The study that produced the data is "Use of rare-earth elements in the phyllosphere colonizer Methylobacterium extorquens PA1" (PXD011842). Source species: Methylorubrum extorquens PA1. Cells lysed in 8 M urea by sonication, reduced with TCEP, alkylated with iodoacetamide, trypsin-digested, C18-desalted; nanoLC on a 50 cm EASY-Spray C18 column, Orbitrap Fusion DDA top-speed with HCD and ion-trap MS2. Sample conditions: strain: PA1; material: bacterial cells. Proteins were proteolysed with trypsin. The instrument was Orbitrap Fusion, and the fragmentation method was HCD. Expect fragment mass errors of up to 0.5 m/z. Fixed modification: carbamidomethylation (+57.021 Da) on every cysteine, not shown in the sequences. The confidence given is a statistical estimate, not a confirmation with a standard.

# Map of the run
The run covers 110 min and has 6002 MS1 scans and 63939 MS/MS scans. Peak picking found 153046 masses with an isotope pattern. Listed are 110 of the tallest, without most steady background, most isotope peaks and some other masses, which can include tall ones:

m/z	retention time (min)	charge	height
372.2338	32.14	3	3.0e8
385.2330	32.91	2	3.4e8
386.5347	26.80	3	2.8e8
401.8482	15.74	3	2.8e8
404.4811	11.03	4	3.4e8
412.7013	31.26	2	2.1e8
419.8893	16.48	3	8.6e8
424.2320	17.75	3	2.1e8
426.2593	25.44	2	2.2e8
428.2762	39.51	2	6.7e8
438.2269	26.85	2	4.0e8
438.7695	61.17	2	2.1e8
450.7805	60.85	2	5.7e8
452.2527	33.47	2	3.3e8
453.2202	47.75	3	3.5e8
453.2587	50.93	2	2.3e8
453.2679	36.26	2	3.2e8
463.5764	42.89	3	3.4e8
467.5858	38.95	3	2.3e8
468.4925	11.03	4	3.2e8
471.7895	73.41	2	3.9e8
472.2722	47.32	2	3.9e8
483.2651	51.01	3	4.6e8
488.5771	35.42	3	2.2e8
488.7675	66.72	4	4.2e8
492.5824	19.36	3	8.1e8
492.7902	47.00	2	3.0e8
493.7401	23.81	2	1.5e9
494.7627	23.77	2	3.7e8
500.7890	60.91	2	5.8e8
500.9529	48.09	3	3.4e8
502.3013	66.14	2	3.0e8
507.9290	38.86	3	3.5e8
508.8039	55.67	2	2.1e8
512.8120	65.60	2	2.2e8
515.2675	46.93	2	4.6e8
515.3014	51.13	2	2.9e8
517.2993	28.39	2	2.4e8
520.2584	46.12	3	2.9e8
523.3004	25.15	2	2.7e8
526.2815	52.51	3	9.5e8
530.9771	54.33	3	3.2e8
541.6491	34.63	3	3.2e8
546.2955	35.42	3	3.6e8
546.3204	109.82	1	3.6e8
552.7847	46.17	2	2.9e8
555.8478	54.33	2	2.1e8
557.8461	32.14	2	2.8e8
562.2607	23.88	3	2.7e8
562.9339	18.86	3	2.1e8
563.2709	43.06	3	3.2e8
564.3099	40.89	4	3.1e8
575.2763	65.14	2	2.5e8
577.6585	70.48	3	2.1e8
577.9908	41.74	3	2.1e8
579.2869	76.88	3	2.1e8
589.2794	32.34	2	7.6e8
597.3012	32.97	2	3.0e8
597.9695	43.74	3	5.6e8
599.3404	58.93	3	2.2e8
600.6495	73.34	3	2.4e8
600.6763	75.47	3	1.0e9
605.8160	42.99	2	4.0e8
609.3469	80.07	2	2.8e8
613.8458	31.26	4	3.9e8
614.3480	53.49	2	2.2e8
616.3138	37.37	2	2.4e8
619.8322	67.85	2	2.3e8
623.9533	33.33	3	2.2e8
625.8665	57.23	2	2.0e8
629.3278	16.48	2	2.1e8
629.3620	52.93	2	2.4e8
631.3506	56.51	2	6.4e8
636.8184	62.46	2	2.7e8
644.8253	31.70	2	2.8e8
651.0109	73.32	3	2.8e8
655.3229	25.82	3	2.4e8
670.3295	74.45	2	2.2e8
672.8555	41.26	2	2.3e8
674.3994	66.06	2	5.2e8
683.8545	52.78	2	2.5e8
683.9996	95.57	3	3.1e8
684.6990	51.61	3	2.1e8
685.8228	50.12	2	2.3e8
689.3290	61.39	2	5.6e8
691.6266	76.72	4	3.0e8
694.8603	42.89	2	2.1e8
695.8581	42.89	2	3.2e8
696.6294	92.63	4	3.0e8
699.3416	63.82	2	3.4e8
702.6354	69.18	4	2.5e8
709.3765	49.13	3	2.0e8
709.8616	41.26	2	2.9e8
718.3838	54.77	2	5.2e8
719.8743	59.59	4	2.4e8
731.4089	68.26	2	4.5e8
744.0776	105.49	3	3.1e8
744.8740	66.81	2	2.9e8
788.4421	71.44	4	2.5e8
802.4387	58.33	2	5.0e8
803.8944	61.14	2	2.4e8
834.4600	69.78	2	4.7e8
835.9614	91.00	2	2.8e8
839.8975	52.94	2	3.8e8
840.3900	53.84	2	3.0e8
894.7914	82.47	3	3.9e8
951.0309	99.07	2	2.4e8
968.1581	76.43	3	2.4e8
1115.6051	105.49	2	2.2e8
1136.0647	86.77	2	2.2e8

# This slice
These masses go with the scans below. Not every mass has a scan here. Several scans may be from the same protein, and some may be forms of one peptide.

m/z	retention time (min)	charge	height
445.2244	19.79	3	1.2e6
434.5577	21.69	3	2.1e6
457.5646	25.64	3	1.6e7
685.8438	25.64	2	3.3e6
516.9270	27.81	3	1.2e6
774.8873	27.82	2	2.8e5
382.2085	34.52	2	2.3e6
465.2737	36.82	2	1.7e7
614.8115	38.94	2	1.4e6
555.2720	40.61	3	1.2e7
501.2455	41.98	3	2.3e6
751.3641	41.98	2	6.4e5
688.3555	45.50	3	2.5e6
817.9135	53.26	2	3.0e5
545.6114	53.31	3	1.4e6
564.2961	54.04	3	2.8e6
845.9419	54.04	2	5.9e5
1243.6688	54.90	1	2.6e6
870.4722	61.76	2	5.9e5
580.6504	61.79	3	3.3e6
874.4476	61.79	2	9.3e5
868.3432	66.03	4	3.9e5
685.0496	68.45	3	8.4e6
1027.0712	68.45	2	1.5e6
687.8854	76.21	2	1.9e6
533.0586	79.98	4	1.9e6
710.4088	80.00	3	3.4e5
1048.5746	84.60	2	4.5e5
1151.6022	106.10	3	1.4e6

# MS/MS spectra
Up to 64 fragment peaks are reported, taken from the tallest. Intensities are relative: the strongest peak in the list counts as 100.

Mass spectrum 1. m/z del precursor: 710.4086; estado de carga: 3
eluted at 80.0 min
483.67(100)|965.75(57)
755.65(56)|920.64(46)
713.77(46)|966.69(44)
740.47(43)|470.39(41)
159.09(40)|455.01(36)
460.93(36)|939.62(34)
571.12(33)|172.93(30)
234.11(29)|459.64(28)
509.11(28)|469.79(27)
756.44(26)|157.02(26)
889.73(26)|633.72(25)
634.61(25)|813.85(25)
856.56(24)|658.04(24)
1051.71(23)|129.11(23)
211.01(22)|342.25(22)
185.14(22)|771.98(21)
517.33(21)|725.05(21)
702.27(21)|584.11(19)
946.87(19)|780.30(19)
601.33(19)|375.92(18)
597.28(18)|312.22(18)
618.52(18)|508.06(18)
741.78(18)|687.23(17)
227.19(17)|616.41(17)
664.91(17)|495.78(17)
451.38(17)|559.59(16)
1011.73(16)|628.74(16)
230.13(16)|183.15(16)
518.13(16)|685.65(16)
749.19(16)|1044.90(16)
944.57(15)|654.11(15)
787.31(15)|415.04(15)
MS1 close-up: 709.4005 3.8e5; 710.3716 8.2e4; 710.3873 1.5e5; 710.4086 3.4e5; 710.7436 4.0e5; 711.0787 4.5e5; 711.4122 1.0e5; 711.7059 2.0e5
What it could be:
* IGHVFADPTLLPLALTHVSK	strong
Source protein: Ribonuclease 3 (rnc, A0A1P8QUP5, Methylorubrum extorquens)
Assigned peaks:
234.11,y2
470.39,y4
571.12,y5
755.65,y7
965.75,y9
483.67,y9++
654.11,y18+++
740.47,b7
469.79,b9++
1051.71,b10
129.11,y1-H2O
920.64,b9-H2O
939.62,b18-H2O++
966.69,y9 isotope

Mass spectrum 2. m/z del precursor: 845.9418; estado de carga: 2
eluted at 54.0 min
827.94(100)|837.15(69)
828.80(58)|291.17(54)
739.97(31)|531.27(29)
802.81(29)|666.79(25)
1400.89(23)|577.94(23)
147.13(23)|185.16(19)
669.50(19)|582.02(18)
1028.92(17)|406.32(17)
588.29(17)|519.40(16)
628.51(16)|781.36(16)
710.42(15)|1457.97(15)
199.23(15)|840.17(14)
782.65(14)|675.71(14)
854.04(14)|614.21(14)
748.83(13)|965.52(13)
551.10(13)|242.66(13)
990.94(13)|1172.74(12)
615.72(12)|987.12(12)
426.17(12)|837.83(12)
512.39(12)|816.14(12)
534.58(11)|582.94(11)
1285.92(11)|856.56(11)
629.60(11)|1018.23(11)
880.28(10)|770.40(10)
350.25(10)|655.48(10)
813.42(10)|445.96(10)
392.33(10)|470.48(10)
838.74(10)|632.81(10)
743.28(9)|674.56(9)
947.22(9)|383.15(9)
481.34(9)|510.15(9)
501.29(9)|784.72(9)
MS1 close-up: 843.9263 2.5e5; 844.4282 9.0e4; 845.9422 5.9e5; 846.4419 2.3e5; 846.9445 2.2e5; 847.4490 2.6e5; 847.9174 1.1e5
What it could be:
* VIEGNRFGLGELDGSK	very strong
Source protein: 2-dehydropantoate 2-reductase (panE, A0A1S1P5D4, Methylorubrum extorquens)
Assigned peaks:
147.13,y1
291.17,y3
406.32,y4
519.40,y5
675.71,y13++
739.97,y14++
669.50,b6
1172.74,b11
1285.92,b12
1400.89,b13
1457.97,b14
501.29,y5-H2O
856.56,b8-NH3
185.16,a2
837.15,precursor-H2O++

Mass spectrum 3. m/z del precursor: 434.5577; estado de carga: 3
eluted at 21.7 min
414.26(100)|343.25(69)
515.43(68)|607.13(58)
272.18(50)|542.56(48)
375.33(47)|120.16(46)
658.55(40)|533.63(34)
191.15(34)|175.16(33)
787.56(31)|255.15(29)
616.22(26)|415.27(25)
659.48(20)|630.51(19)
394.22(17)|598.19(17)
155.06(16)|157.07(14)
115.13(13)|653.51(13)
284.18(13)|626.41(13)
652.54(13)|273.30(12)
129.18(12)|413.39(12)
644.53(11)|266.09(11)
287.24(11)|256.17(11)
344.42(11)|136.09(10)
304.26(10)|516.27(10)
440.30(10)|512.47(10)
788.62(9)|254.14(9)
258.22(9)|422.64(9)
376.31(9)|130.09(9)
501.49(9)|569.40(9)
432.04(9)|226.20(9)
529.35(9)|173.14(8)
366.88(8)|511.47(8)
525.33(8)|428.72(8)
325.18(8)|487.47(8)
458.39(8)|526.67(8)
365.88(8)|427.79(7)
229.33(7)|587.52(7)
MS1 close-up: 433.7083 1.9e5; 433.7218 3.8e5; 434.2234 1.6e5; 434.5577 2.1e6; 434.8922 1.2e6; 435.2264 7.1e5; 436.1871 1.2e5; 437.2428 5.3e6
What it could be:
* AFRPGEETAAPR	very strong
Source protein: Ribonuclease 3 (rnc, A0A1P8QUP5, Methylorubrum extorquens)
Assigned peaks:
175.16,y1
272.18,y2
343.25,y3
414.26,y4
515.43,y5
644.53,y6
542.56,y10++
616.22,y11++
375.33,b3
529.35,b5
658.55,b6
787.56,b7
394.22,b7++
254.14,y2-H2O
325.18,y3-H2O
191.15,a2
428.72,precursor-H2O+++
120.16,imm F
376.31,b3 isotope
415.27,y4 isotope
516.27,y5 isotope
659.48,b6 isotope
788.62,b7 isotope

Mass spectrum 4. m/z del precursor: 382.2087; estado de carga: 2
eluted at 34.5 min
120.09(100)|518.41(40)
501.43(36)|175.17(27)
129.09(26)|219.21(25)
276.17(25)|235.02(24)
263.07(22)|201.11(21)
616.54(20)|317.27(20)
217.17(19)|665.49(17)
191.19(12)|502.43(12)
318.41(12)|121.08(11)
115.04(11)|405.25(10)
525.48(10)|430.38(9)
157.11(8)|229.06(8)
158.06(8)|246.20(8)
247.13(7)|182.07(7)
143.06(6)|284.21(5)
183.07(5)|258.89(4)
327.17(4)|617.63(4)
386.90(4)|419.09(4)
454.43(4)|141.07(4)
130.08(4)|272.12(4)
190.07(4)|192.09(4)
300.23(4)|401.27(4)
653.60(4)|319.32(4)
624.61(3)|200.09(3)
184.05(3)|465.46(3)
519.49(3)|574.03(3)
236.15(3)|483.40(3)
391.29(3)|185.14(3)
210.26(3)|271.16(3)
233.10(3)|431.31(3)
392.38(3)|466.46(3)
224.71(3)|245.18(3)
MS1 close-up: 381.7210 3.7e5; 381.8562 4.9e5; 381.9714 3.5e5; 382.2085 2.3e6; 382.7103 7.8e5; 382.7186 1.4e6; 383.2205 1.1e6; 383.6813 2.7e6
What it could be:
* FDALAAR	very strong
Source protein: Ubiquinone biosynthesis O-methyltransferase (ubiG, A0A2N9AWW0, Methylorubrum extorquens)
Assigned peaks:
175.17,y1
246.20,y2
317.27,y3
430.38,y4
501.43,y5
616.54,y6
263.07,b2
518.41,b5
157.11,y1-H2O
483.40,y5-H2O
245.18,b2-H2O
431.31,y4 isotope
502.43,y5 isotope
519.49,b5 isotope
617.63,y6 isotope

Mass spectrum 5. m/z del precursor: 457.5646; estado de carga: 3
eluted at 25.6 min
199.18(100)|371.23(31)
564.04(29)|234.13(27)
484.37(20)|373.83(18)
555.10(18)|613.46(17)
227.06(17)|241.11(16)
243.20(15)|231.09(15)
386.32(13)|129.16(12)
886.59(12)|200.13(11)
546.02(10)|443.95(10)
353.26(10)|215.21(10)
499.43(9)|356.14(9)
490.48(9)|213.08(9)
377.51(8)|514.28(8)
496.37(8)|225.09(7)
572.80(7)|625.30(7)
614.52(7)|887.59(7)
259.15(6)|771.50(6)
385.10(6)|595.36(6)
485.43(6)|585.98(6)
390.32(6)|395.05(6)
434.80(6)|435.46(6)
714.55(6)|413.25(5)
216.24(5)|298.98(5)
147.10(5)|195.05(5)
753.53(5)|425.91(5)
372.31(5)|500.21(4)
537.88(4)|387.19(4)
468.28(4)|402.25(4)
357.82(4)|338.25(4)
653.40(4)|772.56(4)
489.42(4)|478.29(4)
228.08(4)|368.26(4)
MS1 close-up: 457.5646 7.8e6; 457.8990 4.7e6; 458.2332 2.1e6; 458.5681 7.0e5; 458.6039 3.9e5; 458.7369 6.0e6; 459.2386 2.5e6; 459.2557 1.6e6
What it could be:
* LIEEDGTEIHSK	very strong
Source protein: 2-dehydropantoate 2-reductase (panE, A0A1S1P5D4, Methylorubrum extorquens)
Assigned peaks:
147.10,y1
234.13,y2
371.23,y3
484.37,y4
613.46,y5
714.55,y6
357.82,y6++
771.50,y7
386.32,y7++
886.59,y8
443.95,y8++
572.80,y10++
227.06,b2
356.14,b3
129.16,y1-H2O
353.26,y3-H2O
595.36,y5-H2O
499.43,y9-H2O++
338.25,b3-H2O
199.18,a2
372.31,y3 isotope
614.52,y5 isotope
772.56,y7 isotope

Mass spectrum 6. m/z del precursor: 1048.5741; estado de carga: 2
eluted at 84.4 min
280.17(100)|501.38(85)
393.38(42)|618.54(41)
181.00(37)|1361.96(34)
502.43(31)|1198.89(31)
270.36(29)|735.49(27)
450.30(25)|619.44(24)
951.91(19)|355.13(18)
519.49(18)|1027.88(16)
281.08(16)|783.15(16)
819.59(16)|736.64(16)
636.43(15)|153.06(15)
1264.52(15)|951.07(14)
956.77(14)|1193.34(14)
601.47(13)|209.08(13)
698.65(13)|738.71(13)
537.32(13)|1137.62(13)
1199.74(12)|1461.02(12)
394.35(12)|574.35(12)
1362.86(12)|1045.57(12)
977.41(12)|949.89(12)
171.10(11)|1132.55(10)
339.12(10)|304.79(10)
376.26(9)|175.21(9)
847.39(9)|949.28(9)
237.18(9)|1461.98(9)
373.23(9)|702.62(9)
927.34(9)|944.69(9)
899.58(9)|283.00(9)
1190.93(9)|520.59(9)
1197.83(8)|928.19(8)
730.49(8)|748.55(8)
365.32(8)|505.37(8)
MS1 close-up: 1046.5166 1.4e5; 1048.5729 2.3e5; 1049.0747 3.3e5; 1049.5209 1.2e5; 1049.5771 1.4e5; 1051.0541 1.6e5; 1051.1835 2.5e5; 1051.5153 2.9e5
What it could be:
* [Carbamyl]-HVIGSVVYPATVLTDPGTVK	strong
Source protein: 2-dehydropantoate 2-reductase (panE, A0A1S1P5D4, Methylorubrum extorquens)
Assigned peaks:
501.38,y5
1198.89,y12
1361.96,y13
181.00,b1
280.17,b2
393.38,b3
450.30,b4
537.32,b5
636.43,b6
735.49,b7
618.54,b6-H2O
153.06,a1
365.32,a3
394.35,b3 isotope
502.43,y5 isotope
736.64,b7 isotope
1199.74,y12 isotope
1362.86,y13 isotope

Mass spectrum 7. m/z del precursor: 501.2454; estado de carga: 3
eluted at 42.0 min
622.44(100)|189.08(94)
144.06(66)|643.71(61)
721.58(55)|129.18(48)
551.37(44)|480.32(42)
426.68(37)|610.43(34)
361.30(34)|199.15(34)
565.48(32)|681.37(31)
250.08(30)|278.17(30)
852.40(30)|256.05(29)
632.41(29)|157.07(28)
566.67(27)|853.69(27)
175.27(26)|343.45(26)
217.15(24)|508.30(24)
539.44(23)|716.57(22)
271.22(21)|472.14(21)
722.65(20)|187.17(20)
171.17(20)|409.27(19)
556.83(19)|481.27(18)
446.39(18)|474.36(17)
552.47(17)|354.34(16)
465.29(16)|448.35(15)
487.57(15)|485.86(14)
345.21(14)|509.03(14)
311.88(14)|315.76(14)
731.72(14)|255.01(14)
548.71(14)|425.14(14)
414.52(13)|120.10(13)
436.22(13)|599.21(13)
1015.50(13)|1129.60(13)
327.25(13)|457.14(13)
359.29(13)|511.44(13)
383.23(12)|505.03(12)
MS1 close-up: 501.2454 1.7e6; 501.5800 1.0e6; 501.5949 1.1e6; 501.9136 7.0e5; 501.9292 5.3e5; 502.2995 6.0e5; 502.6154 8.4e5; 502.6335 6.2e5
What it could be:
* DTGVNYMVAAHRPA	very strong
Source protein: Ubiquinone biosynthesis O-methyltransferase (ubiG, A0A2N9AWW0, Methylorubrum extorquens)
Assigned peaks:
187.17,y2
480.32,y4
551.37,y5
622.44,y6
311.88,y6++
721.58,y7
361.30,y7++
426.68,y8++
1015.50,y9
508.30,y9++
1129.60,y10
565.48,y10++
643.71,y12++
217.15,b2
199.15,b2-H2O
632.41,b6-H2O
189.08,a2
345.21,a4
481.27,y4 isotope
552.47,y5 isotope
722.65,y7 isotope

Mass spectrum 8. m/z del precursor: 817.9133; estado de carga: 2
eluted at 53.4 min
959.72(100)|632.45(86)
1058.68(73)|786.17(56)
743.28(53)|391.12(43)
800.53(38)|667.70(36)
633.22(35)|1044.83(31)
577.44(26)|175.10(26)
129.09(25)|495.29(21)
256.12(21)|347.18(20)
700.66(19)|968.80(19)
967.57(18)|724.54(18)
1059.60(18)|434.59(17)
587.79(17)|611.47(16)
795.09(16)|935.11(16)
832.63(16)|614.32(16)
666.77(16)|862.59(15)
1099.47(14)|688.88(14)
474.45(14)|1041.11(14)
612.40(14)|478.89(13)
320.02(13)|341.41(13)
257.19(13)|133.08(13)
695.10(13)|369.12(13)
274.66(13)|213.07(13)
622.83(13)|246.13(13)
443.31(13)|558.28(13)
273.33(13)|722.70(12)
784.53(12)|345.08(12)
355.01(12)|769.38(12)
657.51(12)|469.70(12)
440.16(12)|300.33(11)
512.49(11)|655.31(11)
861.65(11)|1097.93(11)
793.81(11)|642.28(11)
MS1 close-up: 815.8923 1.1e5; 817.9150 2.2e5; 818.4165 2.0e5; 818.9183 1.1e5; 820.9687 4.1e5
What it could be:
* M[Oxidation]DGAWVGSIDIAQKK	strong
Source protein: Formaldehyde-sensing protein EfgA (efgA, P0DX96, Methylorubrum extorquens)
Assigned peaks:
474.45,y4
959.72,y9
1058.68,y10
391.12,b4
577.44,b5
1059.60,y10 isotope

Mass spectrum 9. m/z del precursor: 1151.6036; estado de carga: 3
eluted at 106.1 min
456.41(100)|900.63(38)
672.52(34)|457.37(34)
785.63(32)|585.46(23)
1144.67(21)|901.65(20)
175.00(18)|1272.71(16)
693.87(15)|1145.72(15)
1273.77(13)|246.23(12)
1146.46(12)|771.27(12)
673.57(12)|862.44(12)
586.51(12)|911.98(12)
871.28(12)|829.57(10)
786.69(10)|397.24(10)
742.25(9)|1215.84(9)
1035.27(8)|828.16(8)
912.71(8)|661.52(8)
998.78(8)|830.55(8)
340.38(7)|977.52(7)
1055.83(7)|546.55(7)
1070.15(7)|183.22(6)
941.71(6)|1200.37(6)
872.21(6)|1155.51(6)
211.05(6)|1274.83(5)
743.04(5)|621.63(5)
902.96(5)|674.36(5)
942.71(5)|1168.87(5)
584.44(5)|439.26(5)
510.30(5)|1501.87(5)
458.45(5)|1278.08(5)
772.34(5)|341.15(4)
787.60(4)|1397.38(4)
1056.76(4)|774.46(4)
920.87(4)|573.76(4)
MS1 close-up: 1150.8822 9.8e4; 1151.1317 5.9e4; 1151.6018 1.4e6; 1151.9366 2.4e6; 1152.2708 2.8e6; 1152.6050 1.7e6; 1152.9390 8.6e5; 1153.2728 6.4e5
What it could be:
* IFERDPAAPFPLEGLSVIDIGCGGGVLSEPLAR	very strong
Source protein: Ubiquinone biosynthesis O-methyltransferase (ubiG, A0A2N9AWW0, Methylorubrum extorquens)
Assigned peaks:
246.23,y2
456.41,y4
585.46,y5
672.52,y6
785.63,y7
941.71,y9
998.78,y10
1055.83,y11
1215.84,y12
1272.71,y13
1155.51,y23++
546.55,b4
661.52,b5
829.57,b7
1144.67,b10
621.63,b11++
771.27,b14++
871.28,b16++
920.87,b17++
900.63,y18++ or b8
457.37,y4 isotope
586.51,y5 isotope
673.57,y6 isotope
786.69,y7 isotope
1056.76,y11 isotope
1145.72,b10 isotope
1273.77,y13 isotope

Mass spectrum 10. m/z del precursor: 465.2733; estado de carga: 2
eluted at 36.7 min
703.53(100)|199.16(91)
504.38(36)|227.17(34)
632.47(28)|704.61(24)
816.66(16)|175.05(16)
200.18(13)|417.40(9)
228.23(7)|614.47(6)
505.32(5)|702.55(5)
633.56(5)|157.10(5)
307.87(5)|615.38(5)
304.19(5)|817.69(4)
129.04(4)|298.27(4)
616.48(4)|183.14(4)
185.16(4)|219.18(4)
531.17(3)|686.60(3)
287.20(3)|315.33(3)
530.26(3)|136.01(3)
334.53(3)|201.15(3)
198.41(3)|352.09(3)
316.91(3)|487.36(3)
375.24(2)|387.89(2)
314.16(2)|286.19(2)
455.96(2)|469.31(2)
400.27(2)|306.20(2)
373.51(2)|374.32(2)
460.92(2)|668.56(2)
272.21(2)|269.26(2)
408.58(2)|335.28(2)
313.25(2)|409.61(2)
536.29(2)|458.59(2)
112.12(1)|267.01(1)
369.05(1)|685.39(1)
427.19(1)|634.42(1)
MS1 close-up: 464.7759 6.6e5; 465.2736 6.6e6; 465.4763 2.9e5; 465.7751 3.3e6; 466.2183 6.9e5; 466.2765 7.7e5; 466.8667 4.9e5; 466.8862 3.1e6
What it could be:
* LLAQSLER	very strong
Source protein: 2-dehydropantoate 2-reductase (panE, A0A1S1P5D4, Methylorubrum extorquens)
Assigned peaks:
175.05,y1
304.19,y2
417.40,y3
504.38,y4
632.47,y5
316.91,y5++
703.53,y6
816.66,y7
227.17,b2
298.27,b3
157.10,y1-H2O
286.19,y2-H2O
287.20,y2-NH3
487.36,y4-NH3
614.47,y5-H2O
199.16,a2
505.32,y4 isotope
633.56,y5 isotope
704.61,y6 isotope
817.69,y7 isotope

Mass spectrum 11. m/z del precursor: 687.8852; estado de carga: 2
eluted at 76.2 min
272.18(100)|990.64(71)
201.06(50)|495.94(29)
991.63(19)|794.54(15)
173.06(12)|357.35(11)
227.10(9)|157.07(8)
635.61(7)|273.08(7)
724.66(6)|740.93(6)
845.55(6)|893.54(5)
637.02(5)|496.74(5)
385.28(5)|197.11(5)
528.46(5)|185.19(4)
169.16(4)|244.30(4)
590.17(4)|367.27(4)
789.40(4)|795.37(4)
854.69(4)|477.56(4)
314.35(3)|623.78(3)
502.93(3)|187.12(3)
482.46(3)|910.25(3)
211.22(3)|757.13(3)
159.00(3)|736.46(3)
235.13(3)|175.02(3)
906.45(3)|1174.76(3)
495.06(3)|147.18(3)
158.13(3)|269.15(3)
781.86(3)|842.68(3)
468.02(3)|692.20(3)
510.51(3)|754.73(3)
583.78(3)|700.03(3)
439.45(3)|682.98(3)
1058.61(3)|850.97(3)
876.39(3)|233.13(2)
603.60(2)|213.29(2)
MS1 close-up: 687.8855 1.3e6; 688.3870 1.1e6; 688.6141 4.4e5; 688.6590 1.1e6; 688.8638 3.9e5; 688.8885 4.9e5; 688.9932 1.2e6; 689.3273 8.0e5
What it could be:
* SLAIPVYEVVER	very strong
Source protein: Ribonuclease 3 (rnc, A0A1P8QUP5, Methylorubrum extorquens)
Assigned peaks:
175.02,y1
794.54,y6
893.54,y7
990.64,y8
495.94,y8++
1174.76,y10
201.06,b2
272.18,b3
482.46,b5
157.07,y1-H2O
876.39,y7-NH3
367.27,b4-H2O
173.06,a2
244.30,a3
357.35,a4
845.55,a8
795.37,y6 isotope
991.63,y8 isotope

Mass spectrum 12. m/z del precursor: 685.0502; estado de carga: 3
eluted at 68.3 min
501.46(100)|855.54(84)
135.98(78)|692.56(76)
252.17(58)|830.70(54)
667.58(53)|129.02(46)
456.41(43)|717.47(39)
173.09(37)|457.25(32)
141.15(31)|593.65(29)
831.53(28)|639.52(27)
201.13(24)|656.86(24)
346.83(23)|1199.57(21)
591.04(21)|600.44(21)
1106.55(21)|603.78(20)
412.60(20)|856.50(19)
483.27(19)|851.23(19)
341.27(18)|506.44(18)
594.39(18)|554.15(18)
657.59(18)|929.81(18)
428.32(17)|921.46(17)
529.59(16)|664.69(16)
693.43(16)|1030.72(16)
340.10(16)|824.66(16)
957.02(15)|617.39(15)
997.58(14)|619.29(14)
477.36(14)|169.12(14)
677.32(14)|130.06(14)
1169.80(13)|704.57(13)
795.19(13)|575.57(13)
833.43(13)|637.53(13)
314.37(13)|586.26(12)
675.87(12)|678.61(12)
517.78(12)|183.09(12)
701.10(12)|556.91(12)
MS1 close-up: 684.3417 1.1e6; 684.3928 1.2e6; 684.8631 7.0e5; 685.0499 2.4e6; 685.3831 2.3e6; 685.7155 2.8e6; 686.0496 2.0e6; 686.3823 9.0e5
Relative to scan 6, the neutral mass is about 43.00 Da lighter. The peaks in common include that scan's y5. Moved by the same mass: scan 6's b6 to 593.65, b7 to 692.56.
What it could be:
* HVIGSVVYPATVLTDPGTVK	strong
Source protein: 2-dehydropantoate 2-reductase (panE, A0A1S1P5D4, Methylorubrum extorquens)
Assigned peaks:
501.46,y5
717.47,y7
830.70,y8
929.81,y9
1030.72,y10
593.65,b6
692.56,b7
346.83,b7++
855.54,b8
428.32,b8++
554.15,b11-H2O++
135.98,imm Y
693.43,b7 isotope
831.53,y8 isotope
856.50,b8 isotope

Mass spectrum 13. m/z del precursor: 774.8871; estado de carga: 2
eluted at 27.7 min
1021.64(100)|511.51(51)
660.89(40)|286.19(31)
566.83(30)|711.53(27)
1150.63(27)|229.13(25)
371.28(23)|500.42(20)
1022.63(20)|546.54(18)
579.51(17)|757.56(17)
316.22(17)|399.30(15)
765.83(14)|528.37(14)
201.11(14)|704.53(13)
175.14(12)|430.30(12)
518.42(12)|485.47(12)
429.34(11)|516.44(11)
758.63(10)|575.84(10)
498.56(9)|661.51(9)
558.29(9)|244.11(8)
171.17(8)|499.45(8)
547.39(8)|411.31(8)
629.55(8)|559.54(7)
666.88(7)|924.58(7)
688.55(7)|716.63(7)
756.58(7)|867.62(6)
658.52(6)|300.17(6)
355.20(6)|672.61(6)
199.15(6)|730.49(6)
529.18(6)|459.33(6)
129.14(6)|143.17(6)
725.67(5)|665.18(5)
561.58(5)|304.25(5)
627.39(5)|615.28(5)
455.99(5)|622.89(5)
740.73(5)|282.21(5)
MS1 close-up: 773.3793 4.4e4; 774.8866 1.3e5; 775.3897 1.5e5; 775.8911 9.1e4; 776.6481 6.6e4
What it could be:
* VEGIEPGYGEGASKR	very strong
Source protein: Ribonuclease 3 (rnc, A0A1P8QUP5, Methylorubrum extorquens)
Assigned peaks:
175.14,y1
518.42,y5
704.53,y7
867.62,y8
924.58,y9
1021.64,y10
511.51,y10++
1150.63,y11
575.84,y11++
660.89,y13++
725.67,y14++
229.13,b2
286.19,b3
399.30,b4
528.37,b5
629.55,y6-H2O
566.83,y11-H2O++
201.11,a2
371.28,a4
500.42,a5 or y5-H2O
765.83,precursor-H2O++
529.18,b5 isotope
1022.63,y10 isotope

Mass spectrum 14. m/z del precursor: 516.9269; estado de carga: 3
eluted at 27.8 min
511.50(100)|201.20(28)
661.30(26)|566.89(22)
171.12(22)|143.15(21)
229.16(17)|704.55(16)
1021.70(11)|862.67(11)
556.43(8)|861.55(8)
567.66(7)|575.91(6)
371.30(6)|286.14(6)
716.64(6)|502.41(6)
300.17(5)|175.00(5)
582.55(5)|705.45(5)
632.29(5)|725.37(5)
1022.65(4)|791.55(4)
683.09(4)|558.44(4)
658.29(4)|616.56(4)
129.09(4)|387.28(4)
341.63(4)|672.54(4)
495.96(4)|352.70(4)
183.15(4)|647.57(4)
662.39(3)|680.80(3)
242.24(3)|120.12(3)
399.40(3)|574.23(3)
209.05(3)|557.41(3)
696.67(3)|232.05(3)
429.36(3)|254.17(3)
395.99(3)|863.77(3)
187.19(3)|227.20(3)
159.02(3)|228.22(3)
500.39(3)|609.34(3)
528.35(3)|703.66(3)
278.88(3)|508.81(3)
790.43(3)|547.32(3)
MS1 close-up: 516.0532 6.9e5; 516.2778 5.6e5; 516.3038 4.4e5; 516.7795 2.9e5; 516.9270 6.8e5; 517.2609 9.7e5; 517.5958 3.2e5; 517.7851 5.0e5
Same neutral mass as scan 13, at another charge and at about the same time. Recurring here: that scan's b5, y1, y7, y10, y10++, y11++, y13++ and y14++.
What it could be:
* VEGIEPGYGEGASKR	very strong
Source protein: Ribonuclease 3 (rnc, A0A1P8QUP5, Methylorubrum extorquens)
Assigned peaks:
175.00,y1
704.55,y7
352.70,y7++
1021.70,y10
511.50,y10++
575.91,y11++
661.30,y13++
725.37,y14++
229.16,b2
286.14,b3
399.40,b4
528.35,b5
566.89,y11-H2O++
201.20,a2
705.45,y7 isotope
1022.65,y10 isotope

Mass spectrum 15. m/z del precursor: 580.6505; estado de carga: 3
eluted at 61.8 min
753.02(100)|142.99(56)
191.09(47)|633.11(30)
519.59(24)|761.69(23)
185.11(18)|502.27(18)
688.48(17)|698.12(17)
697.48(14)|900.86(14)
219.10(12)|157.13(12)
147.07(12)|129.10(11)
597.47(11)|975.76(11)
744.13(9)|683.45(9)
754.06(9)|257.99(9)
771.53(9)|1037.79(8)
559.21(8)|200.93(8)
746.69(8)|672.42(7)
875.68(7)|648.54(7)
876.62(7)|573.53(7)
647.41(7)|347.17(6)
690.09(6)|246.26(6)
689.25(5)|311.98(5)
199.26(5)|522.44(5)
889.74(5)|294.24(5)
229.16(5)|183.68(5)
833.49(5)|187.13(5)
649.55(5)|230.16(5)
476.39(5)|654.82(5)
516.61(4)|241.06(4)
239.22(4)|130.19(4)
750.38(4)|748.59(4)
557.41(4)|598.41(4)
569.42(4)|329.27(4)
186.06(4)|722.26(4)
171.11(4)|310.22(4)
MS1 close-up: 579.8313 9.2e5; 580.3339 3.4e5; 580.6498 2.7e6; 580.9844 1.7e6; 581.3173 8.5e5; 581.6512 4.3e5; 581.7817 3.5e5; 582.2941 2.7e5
What it could be:
* SMQEAGVHEVVLLTVK	very strong
Source protein: 2-dehydropantoate 2-reductase (panE, A0A1S1P5D4, Methylorubrum extorquens)
Assigned peaks:
147.07,y1
246.26,y2
573.53,y5
672.42,y6
771.53,y7
1037.79,y9
519.59,y9++
597.47,y11++
633.11,y12++
761.69,y14++
219.10,b2
129.10,y1-H2O
229.16,y2-NH3
191.09,a2
688.48,b13-H2O++ or y13-H2O++
697.48,b13++ or y13++

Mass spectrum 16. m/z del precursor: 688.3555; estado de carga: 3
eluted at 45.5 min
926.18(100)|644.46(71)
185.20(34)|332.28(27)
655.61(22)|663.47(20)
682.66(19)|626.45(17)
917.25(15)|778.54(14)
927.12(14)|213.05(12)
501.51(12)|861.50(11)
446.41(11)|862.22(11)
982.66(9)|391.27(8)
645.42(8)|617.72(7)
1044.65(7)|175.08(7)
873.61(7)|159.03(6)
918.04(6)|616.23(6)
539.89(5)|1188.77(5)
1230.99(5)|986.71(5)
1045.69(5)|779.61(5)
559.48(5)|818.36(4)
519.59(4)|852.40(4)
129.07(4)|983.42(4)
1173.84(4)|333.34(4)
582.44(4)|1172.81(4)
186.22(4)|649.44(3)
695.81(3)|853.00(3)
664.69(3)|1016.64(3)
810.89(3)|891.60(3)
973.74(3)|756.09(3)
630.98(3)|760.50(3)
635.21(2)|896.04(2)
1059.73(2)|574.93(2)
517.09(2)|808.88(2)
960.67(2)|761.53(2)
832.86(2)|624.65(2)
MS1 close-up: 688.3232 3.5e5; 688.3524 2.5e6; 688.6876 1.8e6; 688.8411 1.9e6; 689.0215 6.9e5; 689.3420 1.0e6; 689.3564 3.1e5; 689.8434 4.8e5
Against scan 2, this peptide measures about 372.18 Da heavier. Shifted by that mass, divided by the ion's charge: that scan's y3 to 663.47 (y6 here), y4 to 778.54 (y7 here), y5 to 891.60 (y8 here), y13++ to 861.50 (y16++ here), y14++ to 926.18 (y17++ here).
What it could be:
* VIEGNRFGLGELDGSKSER	very strong
Source protein: 2-dehydropantoate 2-reductase (panE, A0A1S1P5D4, Methylorubrum extorquens)
Assigned peaks:
175.08,y1
391.27,y3
663.47,y6
332.28,y6++
778.54,y7
891.60,y8
446.41,y8++
861.50,y16++
926.18,y17++
982.66,y18++
655.61,y18+++
213.05,b2
986.71,b9
501.51,y4-H2O
760.50,y7-H2O
917.25,y17-H2O++
185.20,a2
682.66,precursor-H2O+++
779.61,y7 isotope

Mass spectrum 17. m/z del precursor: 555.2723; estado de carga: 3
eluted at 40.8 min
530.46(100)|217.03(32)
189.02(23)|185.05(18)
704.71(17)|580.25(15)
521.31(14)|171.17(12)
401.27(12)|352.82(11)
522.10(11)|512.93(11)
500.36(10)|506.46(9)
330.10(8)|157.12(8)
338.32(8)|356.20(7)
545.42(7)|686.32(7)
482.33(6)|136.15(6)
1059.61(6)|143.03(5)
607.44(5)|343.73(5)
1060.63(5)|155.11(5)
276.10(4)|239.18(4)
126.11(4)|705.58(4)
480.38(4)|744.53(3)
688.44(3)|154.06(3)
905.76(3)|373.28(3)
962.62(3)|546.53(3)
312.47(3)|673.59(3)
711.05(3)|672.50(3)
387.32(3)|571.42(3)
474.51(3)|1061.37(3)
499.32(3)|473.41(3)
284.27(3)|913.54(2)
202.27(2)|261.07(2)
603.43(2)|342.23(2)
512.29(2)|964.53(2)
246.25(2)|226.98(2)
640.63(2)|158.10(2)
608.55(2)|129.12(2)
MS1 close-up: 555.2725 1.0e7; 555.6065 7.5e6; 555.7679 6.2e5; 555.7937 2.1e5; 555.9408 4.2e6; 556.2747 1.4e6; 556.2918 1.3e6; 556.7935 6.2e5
What it could be: none found

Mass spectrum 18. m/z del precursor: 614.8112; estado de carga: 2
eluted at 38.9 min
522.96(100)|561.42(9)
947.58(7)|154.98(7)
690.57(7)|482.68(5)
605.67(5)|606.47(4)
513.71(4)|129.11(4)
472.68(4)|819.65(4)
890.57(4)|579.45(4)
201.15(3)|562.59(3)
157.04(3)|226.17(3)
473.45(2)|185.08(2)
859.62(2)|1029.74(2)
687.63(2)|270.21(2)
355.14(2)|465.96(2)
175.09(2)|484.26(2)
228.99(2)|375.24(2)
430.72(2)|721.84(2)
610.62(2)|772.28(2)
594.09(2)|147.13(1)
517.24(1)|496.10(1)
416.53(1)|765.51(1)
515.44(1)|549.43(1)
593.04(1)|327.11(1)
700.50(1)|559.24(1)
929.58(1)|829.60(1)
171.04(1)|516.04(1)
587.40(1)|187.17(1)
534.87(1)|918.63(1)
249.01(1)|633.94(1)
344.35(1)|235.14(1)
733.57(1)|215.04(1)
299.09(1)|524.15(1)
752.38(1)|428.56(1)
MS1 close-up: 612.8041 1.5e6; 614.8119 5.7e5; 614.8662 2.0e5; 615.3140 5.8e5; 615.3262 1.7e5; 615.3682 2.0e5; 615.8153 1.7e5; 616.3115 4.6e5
What it could be:
* ALPGAEEGELSR	strong
Source protein: Ribonuclease 3 (rnc, A0A1P8QUP5, Methylorubrum extorquens)
Assigned peaks:
561.42,y5
690.57,y6
819.65,y7
890.57,y8
947.58,y9
522.96,y10++
579.45,y11++
185.08,b2
562.59,y5 isotope

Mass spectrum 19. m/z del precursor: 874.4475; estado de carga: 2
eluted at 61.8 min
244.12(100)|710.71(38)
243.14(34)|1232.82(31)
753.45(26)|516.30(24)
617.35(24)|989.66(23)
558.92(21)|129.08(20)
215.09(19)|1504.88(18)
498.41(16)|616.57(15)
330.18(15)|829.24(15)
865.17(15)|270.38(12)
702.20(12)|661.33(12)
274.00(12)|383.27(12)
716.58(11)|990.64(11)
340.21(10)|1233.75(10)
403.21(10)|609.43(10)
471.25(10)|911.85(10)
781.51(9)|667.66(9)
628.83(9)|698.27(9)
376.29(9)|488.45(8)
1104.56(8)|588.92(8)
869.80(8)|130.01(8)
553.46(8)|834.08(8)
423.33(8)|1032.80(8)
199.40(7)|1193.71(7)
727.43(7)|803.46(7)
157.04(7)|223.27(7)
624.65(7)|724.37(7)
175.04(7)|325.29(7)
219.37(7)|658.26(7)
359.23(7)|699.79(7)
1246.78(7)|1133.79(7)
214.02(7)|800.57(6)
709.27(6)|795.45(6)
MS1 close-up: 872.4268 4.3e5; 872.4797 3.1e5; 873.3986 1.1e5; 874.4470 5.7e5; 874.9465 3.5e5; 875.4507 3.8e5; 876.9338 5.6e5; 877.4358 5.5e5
What it could be:
* LESADPGGLIADHLDPK	very strong
Source protein: 2-dehydropantoate 2-reductase (panE, A0A1S1P5D4, Methylorubrum extorquens)
Assigned peaks:
244.12,y2
359.23,y3
609.43,y5
724.37,y6
795.45,y7
1232.82,y12
243.14,b2
330.18,b3
516.30,b5
727.43,b8
1504.88,b15
129.08,y1-H2O
383.27,b4-H2O
498.41,b5-H2O
709.27,b8-H2O
215.09,a2
488.45,a5
1233.75,y12 isotope

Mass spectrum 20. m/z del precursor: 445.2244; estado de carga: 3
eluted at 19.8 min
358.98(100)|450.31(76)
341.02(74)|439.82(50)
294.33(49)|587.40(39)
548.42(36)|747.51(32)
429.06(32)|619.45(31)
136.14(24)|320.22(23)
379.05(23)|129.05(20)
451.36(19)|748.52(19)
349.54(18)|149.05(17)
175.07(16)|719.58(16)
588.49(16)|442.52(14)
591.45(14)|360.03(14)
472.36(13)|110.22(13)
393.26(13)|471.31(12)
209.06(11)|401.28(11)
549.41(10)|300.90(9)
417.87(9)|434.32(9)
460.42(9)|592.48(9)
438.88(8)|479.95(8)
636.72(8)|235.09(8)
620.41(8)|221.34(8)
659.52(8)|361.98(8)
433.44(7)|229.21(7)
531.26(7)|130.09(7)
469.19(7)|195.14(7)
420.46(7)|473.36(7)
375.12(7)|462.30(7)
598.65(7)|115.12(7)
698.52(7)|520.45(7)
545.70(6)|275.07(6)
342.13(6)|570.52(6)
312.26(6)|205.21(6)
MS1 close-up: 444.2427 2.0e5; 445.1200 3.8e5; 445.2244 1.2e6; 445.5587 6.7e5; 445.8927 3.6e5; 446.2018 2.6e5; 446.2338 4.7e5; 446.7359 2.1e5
What it could be:
* RYPMAQHGFAR	very strong
Source protein: Aldose 1-epimerase family protein (KEC54_14785, A0AAX3W8V1, Methylorubrum extorquens)
Assigned peaks:
175.07,y1
393.26,y3
450.31,y4
587.40,y5
294.33,y5++
320.22,b2
548.42,b4
619.45,b5
747.51,b6
471.31,b8++
229.21,y2-NH3
531.26,b4-NH3
110.22,imm H
136.14,imm Y
451.36,y4 isotope
549.41,b4 isotope
588.49,y5 isotope
620.41,b5 isotope
748.52,b6 isotope

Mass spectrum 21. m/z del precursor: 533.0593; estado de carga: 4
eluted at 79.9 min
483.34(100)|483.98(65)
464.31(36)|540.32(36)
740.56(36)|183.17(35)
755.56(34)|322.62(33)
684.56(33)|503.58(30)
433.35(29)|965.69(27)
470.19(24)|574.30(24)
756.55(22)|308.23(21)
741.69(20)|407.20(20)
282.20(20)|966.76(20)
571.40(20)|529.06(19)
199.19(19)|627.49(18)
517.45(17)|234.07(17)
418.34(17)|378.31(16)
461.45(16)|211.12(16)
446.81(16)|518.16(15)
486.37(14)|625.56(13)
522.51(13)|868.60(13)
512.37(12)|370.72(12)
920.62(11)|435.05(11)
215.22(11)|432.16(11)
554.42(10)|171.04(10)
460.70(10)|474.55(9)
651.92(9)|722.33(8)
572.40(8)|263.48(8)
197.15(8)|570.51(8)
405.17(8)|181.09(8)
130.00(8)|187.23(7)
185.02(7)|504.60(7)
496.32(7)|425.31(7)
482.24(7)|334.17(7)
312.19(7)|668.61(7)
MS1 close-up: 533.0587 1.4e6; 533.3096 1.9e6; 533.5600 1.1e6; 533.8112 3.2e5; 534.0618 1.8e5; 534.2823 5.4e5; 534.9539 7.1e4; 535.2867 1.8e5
Same neutral mass as scan 1, in a different charge state and at about the same time. The peaks in common include scan 1's b7, y2, y5, y7, y9 and y9++.
What it could be:
* IGHVFADPTLLPLALTHVSK	very strong
Source protein: Ribonuclease 3 (rnc, A0A1P8QUP5, Methylorubrum extorquens)
Assigned peaks:
234.07,y2
571.40,y5
684.56,y6
755.56,y7
378.31,y7++
868.60,y8
435.05,y8++
965.69,y9
483.34,y9++
540.32,y10++
464.31,y13+++
171.04,b2
308.23,b3
407.20,b4
554.42,b5
625.56,b6
740.56,b7
370.72,b7++
920.62,b9-H2O
517.45,b10-H2O++
470.19,y4 or b9++
572.40,y5 isotope
741.69,b7 isotope
756.55,y7 isotope
966.76,y9 isotope

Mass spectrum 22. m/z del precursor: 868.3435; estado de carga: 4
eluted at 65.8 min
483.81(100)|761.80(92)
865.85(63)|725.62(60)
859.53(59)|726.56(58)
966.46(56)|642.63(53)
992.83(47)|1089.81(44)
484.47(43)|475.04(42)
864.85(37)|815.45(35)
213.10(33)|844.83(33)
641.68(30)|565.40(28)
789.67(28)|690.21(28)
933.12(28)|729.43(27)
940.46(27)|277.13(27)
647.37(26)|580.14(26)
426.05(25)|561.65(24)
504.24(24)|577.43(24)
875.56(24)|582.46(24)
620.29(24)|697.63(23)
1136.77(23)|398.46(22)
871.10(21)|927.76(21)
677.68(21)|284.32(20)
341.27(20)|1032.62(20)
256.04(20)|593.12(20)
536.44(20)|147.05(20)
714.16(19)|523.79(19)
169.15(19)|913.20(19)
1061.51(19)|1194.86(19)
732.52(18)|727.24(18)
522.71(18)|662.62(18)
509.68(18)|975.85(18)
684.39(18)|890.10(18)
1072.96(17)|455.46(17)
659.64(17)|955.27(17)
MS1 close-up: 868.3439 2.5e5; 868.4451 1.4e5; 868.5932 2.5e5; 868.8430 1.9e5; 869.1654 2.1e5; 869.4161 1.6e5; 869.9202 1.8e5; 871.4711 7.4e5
What it could be: no peptide assigned

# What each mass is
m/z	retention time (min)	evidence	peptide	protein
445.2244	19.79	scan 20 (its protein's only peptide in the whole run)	RYPMAQHGFAR	Aldose 1-epimerase family protein (A0AAX3W8V1) (rests on one peptide)
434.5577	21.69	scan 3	AFRPGEETAAPR	rnc
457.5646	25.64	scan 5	LIEEDGTEIHSK	panE
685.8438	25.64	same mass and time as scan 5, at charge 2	LIEEDGTEIHSK	panE
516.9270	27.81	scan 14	VEGIEPGYGEGASKR	rnc
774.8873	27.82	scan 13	VEGIEPGYGEGASKR	rnc
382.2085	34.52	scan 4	FDALAAR	ubiG
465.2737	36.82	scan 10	LLAQSLER	panE
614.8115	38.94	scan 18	ALPGAEEGELSR	rnc
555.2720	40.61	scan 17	unlabelled	-
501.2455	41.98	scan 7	DTGVNYMVAAHRPA	ubiG
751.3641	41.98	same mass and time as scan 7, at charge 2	DTGVNYMVAAHRPA	ubiG
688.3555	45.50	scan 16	VIEGNRFGLGELDGSKSER	panE
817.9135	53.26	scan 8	M[Oxidation]DGAWVGSIDIAQKK	efgA
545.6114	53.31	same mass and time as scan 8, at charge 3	M[Oxidation]DGAWVGSIDIAQKK	efgA
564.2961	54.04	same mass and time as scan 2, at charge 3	VIEGNRFGLGELDGSK	panE
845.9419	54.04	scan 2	VIEGNRFGLGELDGSK	panE
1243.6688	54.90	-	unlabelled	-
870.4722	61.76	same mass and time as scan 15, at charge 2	SMQEAGVHEVVLLTVK	panE
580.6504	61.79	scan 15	SMQEAGVHEVVLLTVK	panE
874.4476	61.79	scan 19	LESADPGGLIADHLDPK	panE
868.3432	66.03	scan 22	unlabelled	-
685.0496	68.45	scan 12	HVIGSVVYPATVLTDPGTVK	panE
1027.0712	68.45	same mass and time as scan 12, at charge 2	HVIGSVVYPATVLTDPGTVK	panE
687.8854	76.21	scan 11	SLAIPVYEVVER	rnc
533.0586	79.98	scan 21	IGHVFADPTLLPLALTHVSK	rnc
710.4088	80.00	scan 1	IGHVFADPTLLPLALTHVSK	rnc
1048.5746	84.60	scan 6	[Carbamyl]-HVIGSVVYPATVLTDPGTVK	panE
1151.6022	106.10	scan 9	IFERDPAAPFPLEGLSVIDIGCGGGVLSEPLAR	ubiG

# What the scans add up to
- Scans 1, 3, 11, 13, 14, 18 and 21: 5 peptides of Ribonuclease 3 (rnc, A0A1P8QUP5, Methylorubrum extorquens). These scans cover residues 31-50, 82-93, 162-173, 189-200 and 215-229 of its 256 residues.
- Scans 2, 5, 6, 10, 12, 15, 16 and 19: 7 peptides of 2-dehydropantoate 2-reductase (panE, A0A1S1P5D4, Methylorubrum extorquens). These scans cover residues 44-55, 62-77, 123-178 and 318-325 of its 335 residues.
- Scans 4, 7 and 9: 3 peptides of Ubiquinone biosynthesis O-methyltransferase (ubiG, A0A2N9AWW0, Methylorubrum extorquens). These scans cover residues 14-20, 49-81 and 232-245 of its 245 residues.